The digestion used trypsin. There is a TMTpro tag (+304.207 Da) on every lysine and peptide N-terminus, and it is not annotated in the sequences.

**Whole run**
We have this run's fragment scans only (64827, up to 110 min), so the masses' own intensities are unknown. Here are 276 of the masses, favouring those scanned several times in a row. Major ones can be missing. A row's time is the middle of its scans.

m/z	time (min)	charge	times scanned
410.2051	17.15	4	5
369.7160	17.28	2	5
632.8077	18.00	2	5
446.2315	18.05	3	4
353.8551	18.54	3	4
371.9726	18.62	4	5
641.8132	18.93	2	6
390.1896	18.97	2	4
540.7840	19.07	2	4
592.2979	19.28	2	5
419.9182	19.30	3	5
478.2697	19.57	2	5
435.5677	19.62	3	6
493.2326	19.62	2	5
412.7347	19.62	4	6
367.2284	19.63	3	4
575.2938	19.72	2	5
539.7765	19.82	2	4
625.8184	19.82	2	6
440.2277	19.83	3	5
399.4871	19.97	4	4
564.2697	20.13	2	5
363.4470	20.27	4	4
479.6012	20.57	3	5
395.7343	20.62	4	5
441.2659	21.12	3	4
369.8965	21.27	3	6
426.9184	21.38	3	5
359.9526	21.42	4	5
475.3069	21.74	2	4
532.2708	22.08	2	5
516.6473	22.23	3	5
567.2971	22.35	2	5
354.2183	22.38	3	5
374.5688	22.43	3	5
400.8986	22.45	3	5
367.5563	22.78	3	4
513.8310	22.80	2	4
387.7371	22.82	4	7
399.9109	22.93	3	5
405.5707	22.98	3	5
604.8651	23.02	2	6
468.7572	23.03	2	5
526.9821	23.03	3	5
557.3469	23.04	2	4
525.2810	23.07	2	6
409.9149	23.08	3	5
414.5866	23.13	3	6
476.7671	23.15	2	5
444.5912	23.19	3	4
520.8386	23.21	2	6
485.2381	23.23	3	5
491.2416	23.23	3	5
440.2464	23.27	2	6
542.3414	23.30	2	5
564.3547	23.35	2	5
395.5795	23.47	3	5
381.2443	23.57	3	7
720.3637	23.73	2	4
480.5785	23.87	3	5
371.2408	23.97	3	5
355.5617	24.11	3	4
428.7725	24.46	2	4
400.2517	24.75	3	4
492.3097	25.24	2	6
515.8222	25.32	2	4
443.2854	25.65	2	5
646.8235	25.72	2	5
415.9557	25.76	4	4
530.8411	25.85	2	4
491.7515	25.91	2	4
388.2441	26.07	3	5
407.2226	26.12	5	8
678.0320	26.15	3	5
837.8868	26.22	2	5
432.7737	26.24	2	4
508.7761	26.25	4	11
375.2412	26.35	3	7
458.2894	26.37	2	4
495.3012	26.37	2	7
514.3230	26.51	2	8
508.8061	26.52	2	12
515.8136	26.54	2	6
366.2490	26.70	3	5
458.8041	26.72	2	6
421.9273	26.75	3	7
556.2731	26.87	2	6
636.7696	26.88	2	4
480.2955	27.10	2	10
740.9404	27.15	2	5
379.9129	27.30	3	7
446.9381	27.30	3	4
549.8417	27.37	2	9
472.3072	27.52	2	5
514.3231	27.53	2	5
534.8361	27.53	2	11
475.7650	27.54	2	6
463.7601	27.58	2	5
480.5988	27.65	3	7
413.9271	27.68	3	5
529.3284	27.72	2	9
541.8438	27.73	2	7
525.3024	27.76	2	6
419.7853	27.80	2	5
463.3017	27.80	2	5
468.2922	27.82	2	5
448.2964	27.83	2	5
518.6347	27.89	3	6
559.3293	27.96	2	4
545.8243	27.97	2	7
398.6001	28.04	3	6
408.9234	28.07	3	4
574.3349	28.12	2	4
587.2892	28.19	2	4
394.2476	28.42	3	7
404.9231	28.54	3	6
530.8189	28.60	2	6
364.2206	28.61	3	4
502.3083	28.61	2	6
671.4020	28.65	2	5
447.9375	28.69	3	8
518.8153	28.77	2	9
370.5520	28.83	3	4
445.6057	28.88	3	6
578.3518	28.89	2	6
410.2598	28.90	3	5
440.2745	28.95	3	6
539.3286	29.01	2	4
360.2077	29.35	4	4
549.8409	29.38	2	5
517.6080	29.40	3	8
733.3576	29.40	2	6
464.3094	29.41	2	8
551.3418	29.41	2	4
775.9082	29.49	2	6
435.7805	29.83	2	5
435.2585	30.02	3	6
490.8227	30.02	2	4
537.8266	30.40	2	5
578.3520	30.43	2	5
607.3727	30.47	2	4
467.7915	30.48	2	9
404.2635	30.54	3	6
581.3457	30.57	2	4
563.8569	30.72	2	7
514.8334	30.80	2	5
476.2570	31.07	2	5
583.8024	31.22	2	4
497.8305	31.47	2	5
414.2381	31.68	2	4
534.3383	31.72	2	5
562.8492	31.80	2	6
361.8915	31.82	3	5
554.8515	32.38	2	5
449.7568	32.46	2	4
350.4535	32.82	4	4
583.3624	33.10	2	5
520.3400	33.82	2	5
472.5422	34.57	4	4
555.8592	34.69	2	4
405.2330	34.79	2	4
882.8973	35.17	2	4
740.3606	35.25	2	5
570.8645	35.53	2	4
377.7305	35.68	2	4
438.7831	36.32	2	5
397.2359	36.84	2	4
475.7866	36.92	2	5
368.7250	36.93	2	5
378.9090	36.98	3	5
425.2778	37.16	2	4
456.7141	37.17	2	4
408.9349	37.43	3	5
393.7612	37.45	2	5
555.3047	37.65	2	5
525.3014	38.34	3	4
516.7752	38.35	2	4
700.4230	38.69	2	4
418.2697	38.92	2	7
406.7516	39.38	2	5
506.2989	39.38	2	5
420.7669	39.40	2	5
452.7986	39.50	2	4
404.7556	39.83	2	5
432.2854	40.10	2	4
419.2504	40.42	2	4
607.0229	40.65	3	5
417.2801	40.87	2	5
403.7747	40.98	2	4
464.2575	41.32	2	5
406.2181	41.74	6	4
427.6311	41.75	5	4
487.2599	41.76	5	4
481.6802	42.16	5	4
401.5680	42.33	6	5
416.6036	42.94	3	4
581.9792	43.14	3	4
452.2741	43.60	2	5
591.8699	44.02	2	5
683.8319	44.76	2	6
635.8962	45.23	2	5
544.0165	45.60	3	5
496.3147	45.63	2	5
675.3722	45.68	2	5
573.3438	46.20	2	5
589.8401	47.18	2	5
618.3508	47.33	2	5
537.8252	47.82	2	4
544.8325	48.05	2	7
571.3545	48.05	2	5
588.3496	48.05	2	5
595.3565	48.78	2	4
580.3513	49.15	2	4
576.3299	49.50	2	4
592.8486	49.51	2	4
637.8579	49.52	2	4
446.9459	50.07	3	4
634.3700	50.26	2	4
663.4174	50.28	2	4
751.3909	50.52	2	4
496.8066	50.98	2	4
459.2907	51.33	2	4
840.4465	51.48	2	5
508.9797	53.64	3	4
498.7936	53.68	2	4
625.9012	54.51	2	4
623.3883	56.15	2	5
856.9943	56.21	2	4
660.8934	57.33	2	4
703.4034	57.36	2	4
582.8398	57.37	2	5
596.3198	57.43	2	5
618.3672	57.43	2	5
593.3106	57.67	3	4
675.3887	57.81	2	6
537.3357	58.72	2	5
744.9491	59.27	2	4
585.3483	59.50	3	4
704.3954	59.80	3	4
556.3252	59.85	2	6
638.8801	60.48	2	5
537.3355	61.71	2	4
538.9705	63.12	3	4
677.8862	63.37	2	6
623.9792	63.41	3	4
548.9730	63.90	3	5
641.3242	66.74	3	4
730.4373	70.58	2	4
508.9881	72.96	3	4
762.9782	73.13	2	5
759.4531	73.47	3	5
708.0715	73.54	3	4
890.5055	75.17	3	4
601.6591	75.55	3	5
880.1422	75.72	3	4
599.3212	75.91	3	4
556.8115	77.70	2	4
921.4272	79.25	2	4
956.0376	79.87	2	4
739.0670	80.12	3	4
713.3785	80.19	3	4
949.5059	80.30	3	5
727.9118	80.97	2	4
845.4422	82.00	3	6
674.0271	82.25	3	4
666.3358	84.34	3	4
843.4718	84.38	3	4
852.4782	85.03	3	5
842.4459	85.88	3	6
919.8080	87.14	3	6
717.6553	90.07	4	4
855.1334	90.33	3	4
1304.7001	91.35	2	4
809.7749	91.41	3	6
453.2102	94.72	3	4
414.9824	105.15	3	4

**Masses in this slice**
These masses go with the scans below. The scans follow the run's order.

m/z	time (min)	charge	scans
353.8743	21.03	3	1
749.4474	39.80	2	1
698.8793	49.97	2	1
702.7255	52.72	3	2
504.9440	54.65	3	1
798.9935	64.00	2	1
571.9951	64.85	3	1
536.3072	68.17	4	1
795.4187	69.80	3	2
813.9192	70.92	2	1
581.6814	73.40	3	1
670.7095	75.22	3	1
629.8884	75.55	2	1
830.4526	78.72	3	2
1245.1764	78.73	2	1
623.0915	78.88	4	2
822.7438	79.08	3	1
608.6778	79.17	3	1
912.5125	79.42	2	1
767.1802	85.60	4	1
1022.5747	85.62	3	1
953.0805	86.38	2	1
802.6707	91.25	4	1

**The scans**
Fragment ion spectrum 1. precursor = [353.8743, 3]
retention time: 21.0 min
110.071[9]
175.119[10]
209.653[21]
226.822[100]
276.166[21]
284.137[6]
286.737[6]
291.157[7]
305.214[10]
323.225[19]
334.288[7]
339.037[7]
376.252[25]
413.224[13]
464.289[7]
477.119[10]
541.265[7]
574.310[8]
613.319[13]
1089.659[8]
Assignments: -
Peptide candidates: none found

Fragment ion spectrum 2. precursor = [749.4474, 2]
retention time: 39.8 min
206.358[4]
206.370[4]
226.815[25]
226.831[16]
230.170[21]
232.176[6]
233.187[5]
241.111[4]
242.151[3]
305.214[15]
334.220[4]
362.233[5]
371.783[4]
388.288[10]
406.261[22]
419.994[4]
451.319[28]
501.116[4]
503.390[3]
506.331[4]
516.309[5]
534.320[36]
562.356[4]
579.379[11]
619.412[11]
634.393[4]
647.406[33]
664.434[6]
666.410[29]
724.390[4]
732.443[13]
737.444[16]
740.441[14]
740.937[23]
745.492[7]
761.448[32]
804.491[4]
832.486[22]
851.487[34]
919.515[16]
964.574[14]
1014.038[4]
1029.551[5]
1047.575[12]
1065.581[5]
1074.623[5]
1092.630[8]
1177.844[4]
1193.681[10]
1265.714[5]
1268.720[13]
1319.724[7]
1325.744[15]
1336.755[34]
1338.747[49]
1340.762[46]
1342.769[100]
Assignments:
b(2) 534.320
y(5) 851.487
b(3) 647.406
b(4) 761.448
y(3) 666.410
y(1) 451.319
parent-NH3++ 740.937
b(1) 406.261
b(5) 832.486
y(4) 737.444
b(6) 919.515
tag ion 305.214
y(6) 964.574
parent-H2O++ 740.441
b(7) 1047.575
a(3) 619.412
y(2) 579.379
y(7) 1092.630
y(7)-H2O 1074.623
b(2)-H2O 516.309
a(5) 804.491
a(2) 506.331
y(2)-NH3 562.356
int QI 242.151
Peptide candidates: {"TQINASQK": 0.99}

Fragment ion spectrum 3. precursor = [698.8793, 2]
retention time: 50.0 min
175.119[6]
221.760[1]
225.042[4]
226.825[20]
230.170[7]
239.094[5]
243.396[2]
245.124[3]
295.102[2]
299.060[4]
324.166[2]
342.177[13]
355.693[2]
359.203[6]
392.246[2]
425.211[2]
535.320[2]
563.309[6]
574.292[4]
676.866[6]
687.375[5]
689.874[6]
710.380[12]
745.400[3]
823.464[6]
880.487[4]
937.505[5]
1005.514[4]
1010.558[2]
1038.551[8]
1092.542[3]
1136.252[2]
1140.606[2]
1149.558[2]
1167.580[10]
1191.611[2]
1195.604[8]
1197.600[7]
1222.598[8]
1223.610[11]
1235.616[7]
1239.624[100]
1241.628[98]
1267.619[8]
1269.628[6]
Assignments:
y(3)-NH3 342.177
b(4) 710.380
b(8) 1038.551
b(5) 823.464
y(1) 175.119
b(3) 563.309
y(3) 359.203
parent-H2O++ 689.874
b(7) 937.505
y(7) 687.375
y(10) 1005.514
b(6) 880.487
y(6) 574.292
y(2)-NH3 245.124
a(8) 1010.558
b(1) 392.246
a(3) 535.320
Peptide candidates: {"SGNFLGGTPSR": 0.99}

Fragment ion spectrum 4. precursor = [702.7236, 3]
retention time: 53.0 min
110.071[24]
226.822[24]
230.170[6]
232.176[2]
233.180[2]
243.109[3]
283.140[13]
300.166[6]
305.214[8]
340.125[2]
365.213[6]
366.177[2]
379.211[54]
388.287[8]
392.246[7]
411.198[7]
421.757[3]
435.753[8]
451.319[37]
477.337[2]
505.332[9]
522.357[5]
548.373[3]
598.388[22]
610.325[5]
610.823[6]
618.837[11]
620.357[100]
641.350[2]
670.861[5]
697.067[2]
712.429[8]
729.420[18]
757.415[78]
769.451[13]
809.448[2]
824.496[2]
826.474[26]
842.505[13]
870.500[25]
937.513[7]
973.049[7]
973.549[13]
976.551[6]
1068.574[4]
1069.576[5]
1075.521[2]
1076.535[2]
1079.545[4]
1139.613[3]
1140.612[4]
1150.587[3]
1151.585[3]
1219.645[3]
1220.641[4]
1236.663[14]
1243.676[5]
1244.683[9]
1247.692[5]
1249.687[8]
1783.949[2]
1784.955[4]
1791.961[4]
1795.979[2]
Assignments:
b(3) 620.357
b(4) 757.415
b(4)++ 379.211
y(1) 451.319
y(5) 826.474
b(5) 870.500
imm H 110.071
y(2) 598.388
a(4) 729.420
y(9) 1236.663
a(5) 842.505
int PAN 283.140
y(4) 769.451
y(9)++ 618.837
b(2) 505.332
tag ion 305.214
b(5)++ 435.753
y(3) 712.429
b(1) 392.246
int PANQ 411.198
y(6)-NH3 937.513
y(9)-NH3++ M+1 610.823
y(9)-NH3++ 610.325
y(7) M+1 1069.576
y(7) 1068.574
y(9)-NH3 M+1 1220.641
y(8) M+1 1140.612
int NQ 243.109
y(9)-NH3 1219.645
y(8) 1139.613
int IDH 366.177
a(2) 477.337
y(5)-NH3 809.448
Peptide candidates: {"SIDHIPANQGGNFK": 0.99}

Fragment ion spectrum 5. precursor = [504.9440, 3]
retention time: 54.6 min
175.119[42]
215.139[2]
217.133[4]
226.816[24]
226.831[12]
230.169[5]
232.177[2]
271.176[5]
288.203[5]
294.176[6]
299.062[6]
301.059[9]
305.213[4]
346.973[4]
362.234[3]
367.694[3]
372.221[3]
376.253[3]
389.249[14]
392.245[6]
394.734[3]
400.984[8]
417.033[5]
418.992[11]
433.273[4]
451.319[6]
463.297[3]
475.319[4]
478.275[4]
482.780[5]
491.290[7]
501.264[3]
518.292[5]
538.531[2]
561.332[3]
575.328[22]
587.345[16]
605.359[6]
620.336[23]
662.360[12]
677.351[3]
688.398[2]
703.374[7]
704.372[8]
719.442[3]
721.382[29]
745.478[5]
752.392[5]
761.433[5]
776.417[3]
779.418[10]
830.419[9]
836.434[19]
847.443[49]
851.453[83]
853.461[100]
Assignments:
b(6) 851.453
y(1) 175.119
y(5) 575.328
b(4)-H2O 587.345
y(6) 662.360
b(4) 605.359
y(7) 761.433
b(5) 752.392
y(4) 478.275
tag ion 305.213
b(2) 433.273
b(1) 376.253
b(5)-CH4SO 688.398
Peptide candidates: {"AGATM(+15.99)VSPFVGR": 0.99}

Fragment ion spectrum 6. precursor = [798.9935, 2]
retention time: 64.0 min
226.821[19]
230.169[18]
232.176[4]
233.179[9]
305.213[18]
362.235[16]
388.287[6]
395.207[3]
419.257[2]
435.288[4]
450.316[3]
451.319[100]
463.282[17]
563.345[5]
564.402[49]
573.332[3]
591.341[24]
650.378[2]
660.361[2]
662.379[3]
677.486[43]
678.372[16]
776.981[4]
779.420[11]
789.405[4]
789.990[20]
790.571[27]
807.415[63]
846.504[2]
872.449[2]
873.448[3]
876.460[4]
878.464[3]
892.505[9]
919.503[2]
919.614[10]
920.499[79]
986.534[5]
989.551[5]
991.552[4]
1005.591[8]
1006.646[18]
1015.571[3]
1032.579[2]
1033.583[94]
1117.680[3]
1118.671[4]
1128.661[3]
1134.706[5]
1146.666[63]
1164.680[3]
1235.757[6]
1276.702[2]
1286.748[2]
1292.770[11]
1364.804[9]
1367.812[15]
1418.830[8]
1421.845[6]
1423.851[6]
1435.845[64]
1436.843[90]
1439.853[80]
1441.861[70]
Assignments:
y(1) 451.319
b(7) 1033.583
b(6) 920.499
b(8) 1146.666
b(5) 807.415
y(2) 564.402
y(3) 677.486
y(4) 790.571
b(3) 591.341
parent-H2O++ 789.990
y(6) 1006.646
tag ion 305.213
b(2) 463.282
b(1) 362.235
b(4) 678.372
a(5) 779.420
y(5) 919.614
a(6) 892.505
a(7) 1005.591
y(8) 1235.757
y(7) 1134.706
a(3) 563.345
a(8) 1118.671
b(5)-H2O 789.405
a(2) 435.288
b(7)-H2O 1015.571
b(8)-H2O 1128.661
b(3)-H2O 573.332
y(7)-NH3 1117.680
a(4) 650.378
b(4)-H2O 660.361
Peptide candidates: {"GTQSELLIK": 0.99}

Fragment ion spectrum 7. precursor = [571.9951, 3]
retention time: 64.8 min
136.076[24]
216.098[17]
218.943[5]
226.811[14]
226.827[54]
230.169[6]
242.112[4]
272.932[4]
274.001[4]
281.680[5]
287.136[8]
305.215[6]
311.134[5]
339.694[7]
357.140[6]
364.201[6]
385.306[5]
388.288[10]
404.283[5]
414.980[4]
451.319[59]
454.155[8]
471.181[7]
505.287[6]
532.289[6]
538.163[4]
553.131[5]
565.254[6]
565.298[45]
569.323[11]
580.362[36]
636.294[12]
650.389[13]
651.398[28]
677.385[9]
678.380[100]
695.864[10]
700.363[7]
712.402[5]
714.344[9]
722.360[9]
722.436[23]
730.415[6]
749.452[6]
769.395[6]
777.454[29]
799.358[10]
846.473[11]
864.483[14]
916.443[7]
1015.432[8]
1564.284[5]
Assignments:
b(3) 678.380
y(1) 451.319
b(2) 565.298
y(2) 580.362
b(4) 777.454
y(3) 651.398
y(4) 722.436
int SQ 216.098
b(5) 864.483
a(3) 650.389
b(5)-H2O 846.473
int SQA 287.136
tag ion 305.215
a(4) 749.452
Peptide candidates: {"MELVSQAAQ(+0.98)K": 0.99}

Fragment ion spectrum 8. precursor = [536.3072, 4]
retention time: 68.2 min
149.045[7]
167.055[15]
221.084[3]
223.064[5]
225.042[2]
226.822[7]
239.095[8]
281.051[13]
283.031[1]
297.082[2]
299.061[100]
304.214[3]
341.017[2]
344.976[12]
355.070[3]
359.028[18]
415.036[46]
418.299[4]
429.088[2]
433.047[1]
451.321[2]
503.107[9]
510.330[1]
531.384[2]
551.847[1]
Assignments:
b(1) 418.299
y(2)++ 304.214
b(2) 531.384
y(6)++ 510.330
Peptide candidates: {"LLNDTDM(+15.99)AIIDKR": 0.90}

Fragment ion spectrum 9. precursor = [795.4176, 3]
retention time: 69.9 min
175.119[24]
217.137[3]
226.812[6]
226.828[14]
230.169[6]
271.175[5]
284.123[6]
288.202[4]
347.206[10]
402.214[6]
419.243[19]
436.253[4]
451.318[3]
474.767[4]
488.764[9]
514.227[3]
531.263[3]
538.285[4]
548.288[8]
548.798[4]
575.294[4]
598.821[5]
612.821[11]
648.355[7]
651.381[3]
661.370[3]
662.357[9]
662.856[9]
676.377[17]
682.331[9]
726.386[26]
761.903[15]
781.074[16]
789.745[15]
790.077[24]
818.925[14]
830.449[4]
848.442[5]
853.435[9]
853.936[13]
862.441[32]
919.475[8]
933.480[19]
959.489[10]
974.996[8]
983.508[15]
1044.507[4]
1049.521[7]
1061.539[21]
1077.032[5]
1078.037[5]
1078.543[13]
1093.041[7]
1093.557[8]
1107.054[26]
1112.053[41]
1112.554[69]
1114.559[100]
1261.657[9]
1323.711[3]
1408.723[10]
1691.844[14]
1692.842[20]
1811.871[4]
Assignments:
y(7) 862.441
b(10)++ 726.386
y(1) 175.119
parent-NH3+++ M+1 790.077
y(9) 1061.539
y(15) M+1 1692.842
y(8) 933.480
y(3) 419.243
b(3)-NH3 676.377
b(15)++ 983.508
b(11)++ 761.903
parent-NH3+++ 789.745
b(12)++ 818.925
y(15) 1691.844
b(13)-H2O++ M+1 853.936
b(8)++ 612.821
y(12) 1408.723
b(3)++ 347.206
b(6)-NH3 959.489
b(9)++ M+1 662.856
b(13)-H2O++ 853.435
y(11) 1261.657
b(9)++ 662.357
b(6)++ 488.764
y(17)++ 974.996
y(4) 548.288
y(3)-NH3 402.214
int PGE 284.123
y(2)-NH3 271.175
y(9)-NH3 1044.507
b(1) 436.253
y(2) 288.202
b(5)-NH3 830.449
y(4)-NH3 531.263
y(5) 661.370
b(9) 1323.711
Peptide candidates: {"MTRPGEFTVQANSIEMIR": 0.99}

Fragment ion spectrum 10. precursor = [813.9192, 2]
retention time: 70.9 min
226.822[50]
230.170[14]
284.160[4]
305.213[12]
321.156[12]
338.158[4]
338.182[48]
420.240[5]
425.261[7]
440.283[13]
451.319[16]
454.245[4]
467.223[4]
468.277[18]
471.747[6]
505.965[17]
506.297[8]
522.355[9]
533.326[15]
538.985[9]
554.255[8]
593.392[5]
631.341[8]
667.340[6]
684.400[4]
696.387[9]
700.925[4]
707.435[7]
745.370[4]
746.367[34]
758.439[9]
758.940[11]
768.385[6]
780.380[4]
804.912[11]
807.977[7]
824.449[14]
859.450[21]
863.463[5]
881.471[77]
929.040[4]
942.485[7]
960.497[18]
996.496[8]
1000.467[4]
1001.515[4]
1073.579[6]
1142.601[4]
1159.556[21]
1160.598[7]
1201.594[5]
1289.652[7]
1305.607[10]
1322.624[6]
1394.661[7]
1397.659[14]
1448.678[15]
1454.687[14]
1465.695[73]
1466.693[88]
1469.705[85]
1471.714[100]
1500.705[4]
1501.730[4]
Assignments:
y(7) 881.471
y(2) 338.182
b(3) 746.367
b(4) 859.450
y(9) 1159.556
b(1) 468.277
b(5) 960.497
a(1) 440.283
y(2)-NH3 321.156
tag ion 305.213
parent-H2O++ 804.912
y(4) 554.255
y(8) 996.496
b(2) 631.341
b(8) 1289.652
b(5)-H2O 942.485
y(6) 768.385
b(6) 1073.579
y(5) 667.340
y(7)-H2O 863.463
b(7)-H2O 1142.601
y(3) 467.223
Peptide candidates: {"YYDLTLSEYR": 0.99}
Another precursor seems to contribute: DIYQM(+15.99)PGIAETVNFDHIR (3+), giving y(3) 425.261, b(2) 533.326, b(3) 696.387, b(4) 824.449, y(8) 1001.515, y(10) 1201.594

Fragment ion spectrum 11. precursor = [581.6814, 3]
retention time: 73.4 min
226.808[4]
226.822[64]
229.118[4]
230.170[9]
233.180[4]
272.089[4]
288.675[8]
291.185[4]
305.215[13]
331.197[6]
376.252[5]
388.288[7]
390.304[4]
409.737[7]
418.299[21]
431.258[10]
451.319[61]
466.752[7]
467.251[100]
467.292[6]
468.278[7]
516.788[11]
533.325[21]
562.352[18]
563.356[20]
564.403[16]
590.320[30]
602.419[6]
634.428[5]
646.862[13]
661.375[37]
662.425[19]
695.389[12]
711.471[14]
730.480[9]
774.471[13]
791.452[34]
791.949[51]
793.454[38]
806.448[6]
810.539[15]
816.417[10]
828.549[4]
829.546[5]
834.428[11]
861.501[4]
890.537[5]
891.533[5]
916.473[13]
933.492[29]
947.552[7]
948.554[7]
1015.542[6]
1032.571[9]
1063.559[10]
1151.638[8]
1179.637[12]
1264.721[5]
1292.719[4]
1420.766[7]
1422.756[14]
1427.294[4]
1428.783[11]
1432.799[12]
Assignments:
b(5)++ 467.251
y(1) 451.319
b(7)++ 590.320
b(5) 933.492
y(2) 564.403
y(4) 810.539
y(3) 711.471
b(5)-NH3 916.473
tag ion 305.215
b(8)++ 646.862
b(7) 1179.637
b(6)++ 516.788
b(6) 1032.571
b(2)++ 288.675
a(7) 1151.638
b(4)++ 409.737
b(6)-NH3 1015.542
a(8) 1264.721
b(8) 1292.719
Peptide candidates: {"RDLEDVFLK": 0.99}

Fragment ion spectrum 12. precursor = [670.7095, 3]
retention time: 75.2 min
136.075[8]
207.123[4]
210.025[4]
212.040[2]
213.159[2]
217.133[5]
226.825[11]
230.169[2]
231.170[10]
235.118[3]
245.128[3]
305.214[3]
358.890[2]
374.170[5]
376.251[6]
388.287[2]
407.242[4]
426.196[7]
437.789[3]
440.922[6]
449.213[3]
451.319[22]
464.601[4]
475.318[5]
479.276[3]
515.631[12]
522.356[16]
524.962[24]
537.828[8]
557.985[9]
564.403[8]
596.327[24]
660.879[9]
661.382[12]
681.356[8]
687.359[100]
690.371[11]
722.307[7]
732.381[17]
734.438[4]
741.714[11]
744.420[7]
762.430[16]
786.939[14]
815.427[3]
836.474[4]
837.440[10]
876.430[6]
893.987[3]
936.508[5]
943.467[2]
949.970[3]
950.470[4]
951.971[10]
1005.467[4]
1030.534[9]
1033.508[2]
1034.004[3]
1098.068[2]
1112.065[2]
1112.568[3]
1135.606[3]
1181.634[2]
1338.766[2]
Assignments:
y(1) 451.319
y(2) 522.356
y(10)++ M+1 661.382
b(5) 690.371
b(6) 837.440
y(10)++ 660.879
b(1) 376.251
b(7) 936.508
tag ion 305.214
Peptide candidates: {"AAGADFVGAD(-18.01)DLVAK": 0.20, "AAGADFVGADD(-18.01)LVAK": 0.20, "other": 0.60}
The doubt is over which residue is modified.

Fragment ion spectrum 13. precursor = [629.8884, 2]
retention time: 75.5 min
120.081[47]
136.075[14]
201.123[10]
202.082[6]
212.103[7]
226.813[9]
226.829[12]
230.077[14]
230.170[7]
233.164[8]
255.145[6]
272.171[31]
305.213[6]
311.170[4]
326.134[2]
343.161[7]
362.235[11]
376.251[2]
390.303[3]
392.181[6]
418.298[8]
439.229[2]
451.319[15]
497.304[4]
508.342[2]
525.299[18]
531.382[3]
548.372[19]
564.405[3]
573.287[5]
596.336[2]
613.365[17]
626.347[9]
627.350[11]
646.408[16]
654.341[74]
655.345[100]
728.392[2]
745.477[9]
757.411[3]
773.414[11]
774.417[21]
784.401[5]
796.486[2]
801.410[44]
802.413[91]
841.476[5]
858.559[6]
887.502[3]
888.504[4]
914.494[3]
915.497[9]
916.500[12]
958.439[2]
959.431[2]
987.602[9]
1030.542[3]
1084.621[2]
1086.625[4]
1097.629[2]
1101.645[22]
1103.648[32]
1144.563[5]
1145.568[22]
Assignments:
y(2) 272.171
y(5) 613.365
b(3) 646.408
b(4) 745.477
b(6) 987.602
b(1) 418.298
y(2)-NH3 255.145
tag ion 305.213
b(5) 858.559
y(7) 841.476
a(1) 390.303
b(2) 531.382
y(5)-NH3 596.336
y(6) 728.392
Peptide candidates: {"IIDVIEPR": 0.90}

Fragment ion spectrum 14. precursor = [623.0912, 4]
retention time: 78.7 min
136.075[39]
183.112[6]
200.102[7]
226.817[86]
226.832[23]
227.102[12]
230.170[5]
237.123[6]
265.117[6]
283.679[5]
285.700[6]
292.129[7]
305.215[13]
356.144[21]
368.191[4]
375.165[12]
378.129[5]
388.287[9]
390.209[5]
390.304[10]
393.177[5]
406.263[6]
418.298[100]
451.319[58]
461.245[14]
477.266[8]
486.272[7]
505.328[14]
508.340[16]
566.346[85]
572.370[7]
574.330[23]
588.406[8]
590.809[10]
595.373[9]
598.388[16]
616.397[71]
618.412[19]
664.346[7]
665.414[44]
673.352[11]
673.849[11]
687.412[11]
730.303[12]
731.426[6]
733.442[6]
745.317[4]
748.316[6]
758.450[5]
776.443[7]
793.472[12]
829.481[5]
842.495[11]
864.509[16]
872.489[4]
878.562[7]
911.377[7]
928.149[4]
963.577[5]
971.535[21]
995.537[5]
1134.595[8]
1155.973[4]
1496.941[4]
Assignments:
b(1) 418.298
y(2) 566.346
b(3) 616.397
y(1) 451.319
y(3) 665.414
imm Y 136.075
int PEE 356.144
b(6) 971.535
y(5) 864.509
b(3)-H2O 598.388
tag ion 305.215
int PE 227.102
y(4) 793.472
int YQT-H2O 375.165
b(5) 842.495
a(1) 390.304
b(7) 1134.595
a(3) 588.406
int AQ 200.102
y(4)-NH3 776.443
int YQ 292.129
int PEEYQT 748.316
int TY 265.117
int TY-CO 237.123
y(2)++ 283.679
int YQT 393.177
y(6) 963.577
Peptide candidates: {"LPTPEEYQTYVAQVDK": 0.99}

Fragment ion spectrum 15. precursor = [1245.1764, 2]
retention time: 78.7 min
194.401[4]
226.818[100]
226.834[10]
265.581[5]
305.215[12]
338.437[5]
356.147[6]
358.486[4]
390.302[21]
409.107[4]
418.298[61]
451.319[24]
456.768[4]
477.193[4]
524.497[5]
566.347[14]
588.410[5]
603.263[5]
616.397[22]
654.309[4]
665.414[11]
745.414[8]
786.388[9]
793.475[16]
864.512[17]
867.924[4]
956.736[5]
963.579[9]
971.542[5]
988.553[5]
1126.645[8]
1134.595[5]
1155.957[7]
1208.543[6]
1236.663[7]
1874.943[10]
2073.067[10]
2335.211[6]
Same neutral mass as scan 14, at another charge and at about the same time. Recurring here: that scan's b(6), b(7), y(1), y(2), y(3), y(4), y(5) and y(6).
Assignments:
b(1) 418.298
y(1) 451.319
b(3) 616.397
a(1) 390.302
y(5) 864.512
y(4) 793.475
y(2) 566.347
tag ion 305.215
y(3) 665.414
y(6) 963.579
y(7) 1126.645
parent-NH3++ 1236.663
int PEE 356.147
a(3) 588.410
b(7) 1134.595
b(6) 971.542
Peptide candidates: {"LPTPEEYQTYVAQVDK": 0.99}

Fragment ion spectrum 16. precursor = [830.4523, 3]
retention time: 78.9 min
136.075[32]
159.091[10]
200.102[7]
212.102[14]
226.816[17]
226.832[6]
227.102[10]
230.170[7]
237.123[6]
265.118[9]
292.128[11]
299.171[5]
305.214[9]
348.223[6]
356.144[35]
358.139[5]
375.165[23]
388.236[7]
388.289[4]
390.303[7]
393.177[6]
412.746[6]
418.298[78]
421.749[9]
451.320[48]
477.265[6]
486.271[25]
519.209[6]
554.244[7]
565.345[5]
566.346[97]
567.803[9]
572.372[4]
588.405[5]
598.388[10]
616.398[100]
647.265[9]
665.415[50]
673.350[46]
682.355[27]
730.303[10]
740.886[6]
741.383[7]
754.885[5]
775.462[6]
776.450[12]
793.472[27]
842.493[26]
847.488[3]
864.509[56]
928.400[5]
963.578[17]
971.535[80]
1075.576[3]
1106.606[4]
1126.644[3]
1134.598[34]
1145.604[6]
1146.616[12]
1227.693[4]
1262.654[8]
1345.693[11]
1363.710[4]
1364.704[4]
The same neutral mass as scan 14, at another charge and at about the same time. The peaks in common include scan 14's b(6), b(7), y(1), y(2), y(3), y(4), y(5) and y(6).
Assignments:
b(3) 616.398
y(2) 566.346
b(6) 971.535
b(1) 418.298
y(5) 864.509
y(3) 665.415
y(1) 451.320
int PEE 356.144
b(7) 1134.598
imm Y 136.075
y(4) 793.472
b(5) 842.493
int YQT-H2O 375.165
y(6) 963.578
y(4)-NH3 776.450
b(9)-H2O 1345.693
int YQ 292.128
b(3)-H2O 598.388
int PE 227.102
int PEEYQ 647.265
int TY 265.118
tag ion 305.214
b(8) 1262.654
int PTPEE 554.244
a(1) 390.303
y(4)-H2O++ 388.236
int AQ 200.102
y(4)-H2O 775.462
int TY-CO 237.123
int PEEY 519.209
int YQT 393.177
int VAQ 299.171
a(3) 588.405
b(9) M+1 1364.704
a(7) 1106.606
b(9) 1363.710
y(8) 1227.693
y(7) 1126.644
y(5)-NH3 847.488
Peptide candidates: {"LPTPEEYQTYVAQVDK": 0.99}

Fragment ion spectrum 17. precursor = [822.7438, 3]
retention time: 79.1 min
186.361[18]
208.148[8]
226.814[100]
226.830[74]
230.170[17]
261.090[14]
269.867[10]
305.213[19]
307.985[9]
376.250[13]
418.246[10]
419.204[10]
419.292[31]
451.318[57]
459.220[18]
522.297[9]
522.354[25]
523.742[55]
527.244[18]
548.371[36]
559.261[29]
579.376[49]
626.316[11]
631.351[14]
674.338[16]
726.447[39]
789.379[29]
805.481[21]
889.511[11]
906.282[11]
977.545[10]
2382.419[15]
Assignments:
y(1) 451.318
y(3) 579.376
y(4) 726.447
b(4) 789.379
y(2) 522.354
tag ion 305.213
b(3) 626.316
y(5) 889.511
Peptide candidates: {"SM(+15.99)SYQEAMELSYFGAK": 0.90}

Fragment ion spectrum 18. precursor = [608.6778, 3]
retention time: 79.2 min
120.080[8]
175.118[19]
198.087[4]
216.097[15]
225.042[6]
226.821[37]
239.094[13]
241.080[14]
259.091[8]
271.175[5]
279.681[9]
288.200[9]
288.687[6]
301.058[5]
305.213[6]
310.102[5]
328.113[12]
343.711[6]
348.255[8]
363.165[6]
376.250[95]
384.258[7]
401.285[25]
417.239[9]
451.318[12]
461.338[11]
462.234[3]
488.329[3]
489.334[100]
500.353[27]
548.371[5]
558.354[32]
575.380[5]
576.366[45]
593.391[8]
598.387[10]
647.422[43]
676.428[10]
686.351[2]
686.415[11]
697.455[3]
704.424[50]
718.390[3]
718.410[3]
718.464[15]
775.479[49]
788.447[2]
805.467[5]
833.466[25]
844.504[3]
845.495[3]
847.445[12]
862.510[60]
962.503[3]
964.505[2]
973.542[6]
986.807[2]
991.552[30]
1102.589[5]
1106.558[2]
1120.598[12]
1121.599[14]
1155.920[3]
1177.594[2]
Assignments:
b(2) 489.334
b(1) 376.250
y(8) 862.510
b(4) 704.424
y(7) 775.479
b(3) 576.366
y(5) 647.422
b(3)-H2O 558.354
y(9) 991.552
y(4) 500.353
b(5) 833.466
y(3) 401.285
y(1) 175.118
y(6) 718.464
int SQ 216.097
int EE-H2O 241.080
y(10) M+1 1121.599
y(10) 1120.598
a(2) 461.338
b(4)-H2O 686.415
a(4) 676.428
y(2) 288.200
imm F 120.080
int EE 259.091
a(1) 348.255
y(3)-NH3 384.258
y(9)-H2O 973.542
int SGAF 363.165
tag ion 305.213
a(3) 548.371
y(2)-NH3 271.175
y(10)-H2O 1102.589
a(5) 805.467
int SQ-H2O 198.087
b(6) 962.503
y(8)-H2O 844.504
b(9) 1177.594
b(8) 1106.558
Peptide candidates: {"AISQEESGAFVLLR": 0.99}

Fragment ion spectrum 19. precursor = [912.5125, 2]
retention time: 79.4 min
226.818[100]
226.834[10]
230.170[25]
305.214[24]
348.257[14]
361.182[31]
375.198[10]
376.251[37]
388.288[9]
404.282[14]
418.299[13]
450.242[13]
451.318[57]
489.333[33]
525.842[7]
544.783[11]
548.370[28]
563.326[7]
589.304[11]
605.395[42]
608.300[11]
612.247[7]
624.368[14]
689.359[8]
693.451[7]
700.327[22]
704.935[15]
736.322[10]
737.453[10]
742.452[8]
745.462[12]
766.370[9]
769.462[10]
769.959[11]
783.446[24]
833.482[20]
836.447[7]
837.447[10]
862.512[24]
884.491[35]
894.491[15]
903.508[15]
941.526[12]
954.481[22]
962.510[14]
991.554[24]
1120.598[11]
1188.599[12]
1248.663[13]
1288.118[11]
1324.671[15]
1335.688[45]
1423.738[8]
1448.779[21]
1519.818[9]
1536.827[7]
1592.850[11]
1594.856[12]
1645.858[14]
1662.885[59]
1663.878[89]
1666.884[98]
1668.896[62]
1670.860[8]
The same neutral mass as scan 18, at another charge and at about the same time. Recurring here: that scan's b(1), b(2), b(5), b(6), y(8), y(9) and y(10).
Assignments:
y(12) 1335.688
b(1) 376.251
b(2) 489.333
a(3) 548.370
tag ion 305.214
y(9) 991.554
y(8) 862.512
y(13) 1448.779
b(5) 833.482
parent-H2O++ 903.508
b(10) 1324.671
a(1) 348.257
b(6) 962.510
y(11) 1248.663
y(10) 1120.598
b(12)-NH3 1519.818
b(11) 1423.738
b(12) 1536.827
Peptide candidates: {"AISQEESGAFVLLR": 0.99}

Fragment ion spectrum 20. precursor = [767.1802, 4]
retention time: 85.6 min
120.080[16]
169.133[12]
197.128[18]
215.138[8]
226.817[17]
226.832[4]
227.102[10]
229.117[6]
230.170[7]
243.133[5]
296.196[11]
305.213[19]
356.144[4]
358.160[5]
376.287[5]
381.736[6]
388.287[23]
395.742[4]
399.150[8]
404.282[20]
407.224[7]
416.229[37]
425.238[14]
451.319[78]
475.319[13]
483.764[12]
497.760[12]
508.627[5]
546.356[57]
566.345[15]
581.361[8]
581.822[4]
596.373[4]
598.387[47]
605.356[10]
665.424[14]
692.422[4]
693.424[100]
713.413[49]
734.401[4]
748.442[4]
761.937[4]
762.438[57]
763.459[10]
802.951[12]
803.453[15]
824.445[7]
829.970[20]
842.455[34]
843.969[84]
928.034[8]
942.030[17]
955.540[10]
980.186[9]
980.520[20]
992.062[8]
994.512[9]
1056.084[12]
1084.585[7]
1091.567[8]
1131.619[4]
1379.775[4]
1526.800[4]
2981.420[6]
Assignments:
b(4) 693.424
b(10)++ 843.969
y(1) 451.319
b(3) 546.356
b(9)++ 762.438
y(3) 713.413
y(2) 598.387
y(4) 842.455
b(1) 404.282
tag ion 305.213
int PV 197.128
b(12)++ 942.030
imm F 120.080
int PVVE 425.238
a(4) 665.424
b(2) 475.319
int PV-CO 169.133
b(14)++ 1056.084
int PVV 296.196
int PE 227.102
int GDK 605.356
y(5) 955.540
int PEGDKY 994.512
y(2)-NH3 581.361
int EL-CO 215.138
b(8) 1091.567
int PEGD 399.150
y(6) 1084.585
y(4)-H2O 824.445
int VE 229.117
int LED 358.160
int EL 243.133
a(1) 376.287
int EGDK 734.401
int KY 596.373
y(9) 1379.775
Peptide candidates: {"VAAFPEGDKYPVVELEDFK": 0.99}

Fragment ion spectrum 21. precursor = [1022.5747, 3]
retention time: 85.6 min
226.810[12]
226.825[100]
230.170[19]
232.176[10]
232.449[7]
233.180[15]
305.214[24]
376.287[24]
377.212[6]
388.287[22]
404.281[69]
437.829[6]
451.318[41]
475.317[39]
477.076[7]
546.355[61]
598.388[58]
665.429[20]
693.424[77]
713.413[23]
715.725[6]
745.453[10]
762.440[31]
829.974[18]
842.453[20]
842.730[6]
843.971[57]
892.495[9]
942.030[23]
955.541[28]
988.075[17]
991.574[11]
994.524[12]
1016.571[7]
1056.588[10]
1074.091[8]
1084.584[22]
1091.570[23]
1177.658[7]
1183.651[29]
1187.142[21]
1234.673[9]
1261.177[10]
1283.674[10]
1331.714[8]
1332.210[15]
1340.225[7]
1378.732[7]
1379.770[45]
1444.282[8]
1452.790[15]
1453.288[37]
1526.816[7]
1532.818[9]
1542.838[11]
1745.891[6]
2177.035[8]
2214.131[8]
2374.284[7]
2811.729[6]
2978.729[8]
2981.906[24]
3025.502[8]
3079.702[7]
The same neutral mass as scan 20, at another charge and at about the same time. Recurring here: that scan's b(12)++, y(1), y(2), y(3), y(4), y(5), y(6) and y(9).
Assignments:
b(4) 693.424
b(1) 404.281
b(3) 546.355
y(2) 598.388
b(10)++ 843.971
y(9) 1379.770
y(1) 451.318
b(2) 475.317
b(9)++ 762.440
y(7) 1183.651
y(5) 955.541
tag ion 305.214
a(1) 376.287
y(3) 713.413
b(12)++ 942.030
b(8) 1091.570
y(6) 1084.584
y(15)++ 1187.142
y(4) 842.453
a(4) 665.429
y(11)++ 988.075
y(18)++ M+1 1332.210
y(10) 1542.838
b(17)++ 1234.673
b(11)++ 892.495
y(13)++ 1074.091
y(18)++ 1331.714
parent-H2O+++ 1016.571
Peptide candidates: {"VAAFPEGDKYPVVELEDFK": 0.99}

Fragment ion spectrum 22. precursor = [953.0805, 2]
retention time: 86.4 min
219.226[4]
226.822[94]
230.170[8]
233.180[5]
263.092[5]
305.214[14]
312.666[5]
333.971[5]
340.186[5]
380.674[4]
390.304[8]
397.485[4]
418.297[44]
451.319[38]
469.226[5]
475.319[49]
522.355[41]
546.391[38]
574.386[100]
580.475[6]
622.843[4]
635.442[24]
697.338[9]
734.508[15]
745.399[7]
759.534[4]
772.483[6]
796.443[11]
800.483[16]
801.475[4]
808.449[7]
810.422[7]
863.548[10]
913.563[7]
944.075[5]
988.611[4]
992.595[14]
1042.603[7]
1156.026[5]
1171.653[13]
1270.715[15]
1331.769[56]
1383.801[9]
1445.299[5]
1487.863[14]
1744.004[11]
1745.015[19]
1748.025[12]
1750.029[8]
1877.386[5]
Assignments:
b(3) 574.386
y(9) 1331.769
b(2) 475.319
b(1) 418.297
y(2) 522.355
a(3) 546.391
y(1) 451.319
y(3) 635.442
b(5) 800.483
b(9) 1270.715
y(4) 734.508
y(6) 992.595
tag ion 305.214
y(11) 1487.863
b(8) 1171.653
y(5) 863.548
int PEIEEV 697.338
b(10) 1383.801
a(1) 390.304
b(7) 1042.603
b(6) 913.563
a(5) 772.483
parent-H2O++ 944.075
int PEIE 469.226
int PEI 340.186
Peptide candidates: {"IGVPEIEEVIAK": 0.99}

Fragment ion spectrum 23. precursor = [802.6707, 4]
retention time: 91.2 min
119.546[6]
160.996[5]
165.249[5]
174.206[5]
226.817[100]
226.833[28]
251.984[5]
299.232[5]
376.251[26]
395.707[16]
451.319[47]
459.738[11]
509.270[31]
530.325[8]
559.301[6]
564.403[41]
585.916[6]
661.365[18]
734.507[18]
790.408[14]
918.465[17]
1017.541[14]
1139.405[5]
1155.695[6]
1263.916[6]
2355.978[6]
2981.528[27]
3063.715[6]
Assignments:
y(1) 451.319
y(2) 564.403
b(1) 376.251
y(4) 734.507
b(4) 661.365
b(6) 918.465
b(5) 790.408
b(7) 1017.541
b(3) 530.325
Peptide candidates: {"APGMEQVVEQIMNADAQNDQGLLK": 0.90}

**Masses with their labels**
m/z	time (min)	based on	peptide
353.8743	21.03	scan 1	unlabelled
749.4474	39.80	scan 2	TQINASQK
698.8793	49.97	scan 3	SGNFLGGTPSR
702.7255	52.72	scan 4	SIDHIPANQGGNFK
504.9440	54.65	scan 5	AGATM(+15.99)VSPFVGR
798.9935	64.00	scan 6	GTQSELLIK
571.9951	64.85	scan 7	MELVSQAAQ(+0.98)K
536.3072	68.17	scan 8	LLNDTDM(+15.99)AIIDKR
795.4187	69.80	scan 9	MTRPGEFTVQANSIEMIR
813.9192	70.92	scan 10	YYDLTLSEYR
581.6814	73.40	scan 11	RDLEDVFLK
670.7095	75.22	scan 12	AAGADFVGAD(-18.01)DLVAK (only a guess)
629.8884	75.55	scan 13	IIDVIEPR
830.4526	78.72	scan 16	LPTPEEYQTYVAQVDK
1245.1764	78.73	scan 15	LPTPEEYQTYVAQVDK
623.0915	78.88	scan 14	LPTPEEYQTYVAQVDK
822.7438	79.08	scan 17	SM(+15.99)SYQEAMELSYFGAK
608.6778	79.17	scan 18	AISQEESGAFVLLR
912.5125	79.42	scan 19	AISQEESGAFVLLR
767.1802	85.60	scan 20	VAAFPEGDKYPVVELEDFK
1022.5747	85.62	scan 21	VAAFPEGDKYPVVELEDFK
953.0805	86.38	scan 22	IGVPEIEEVIAK
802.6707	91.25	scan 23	APGMEQVVEQIMNADAQNDQGLLK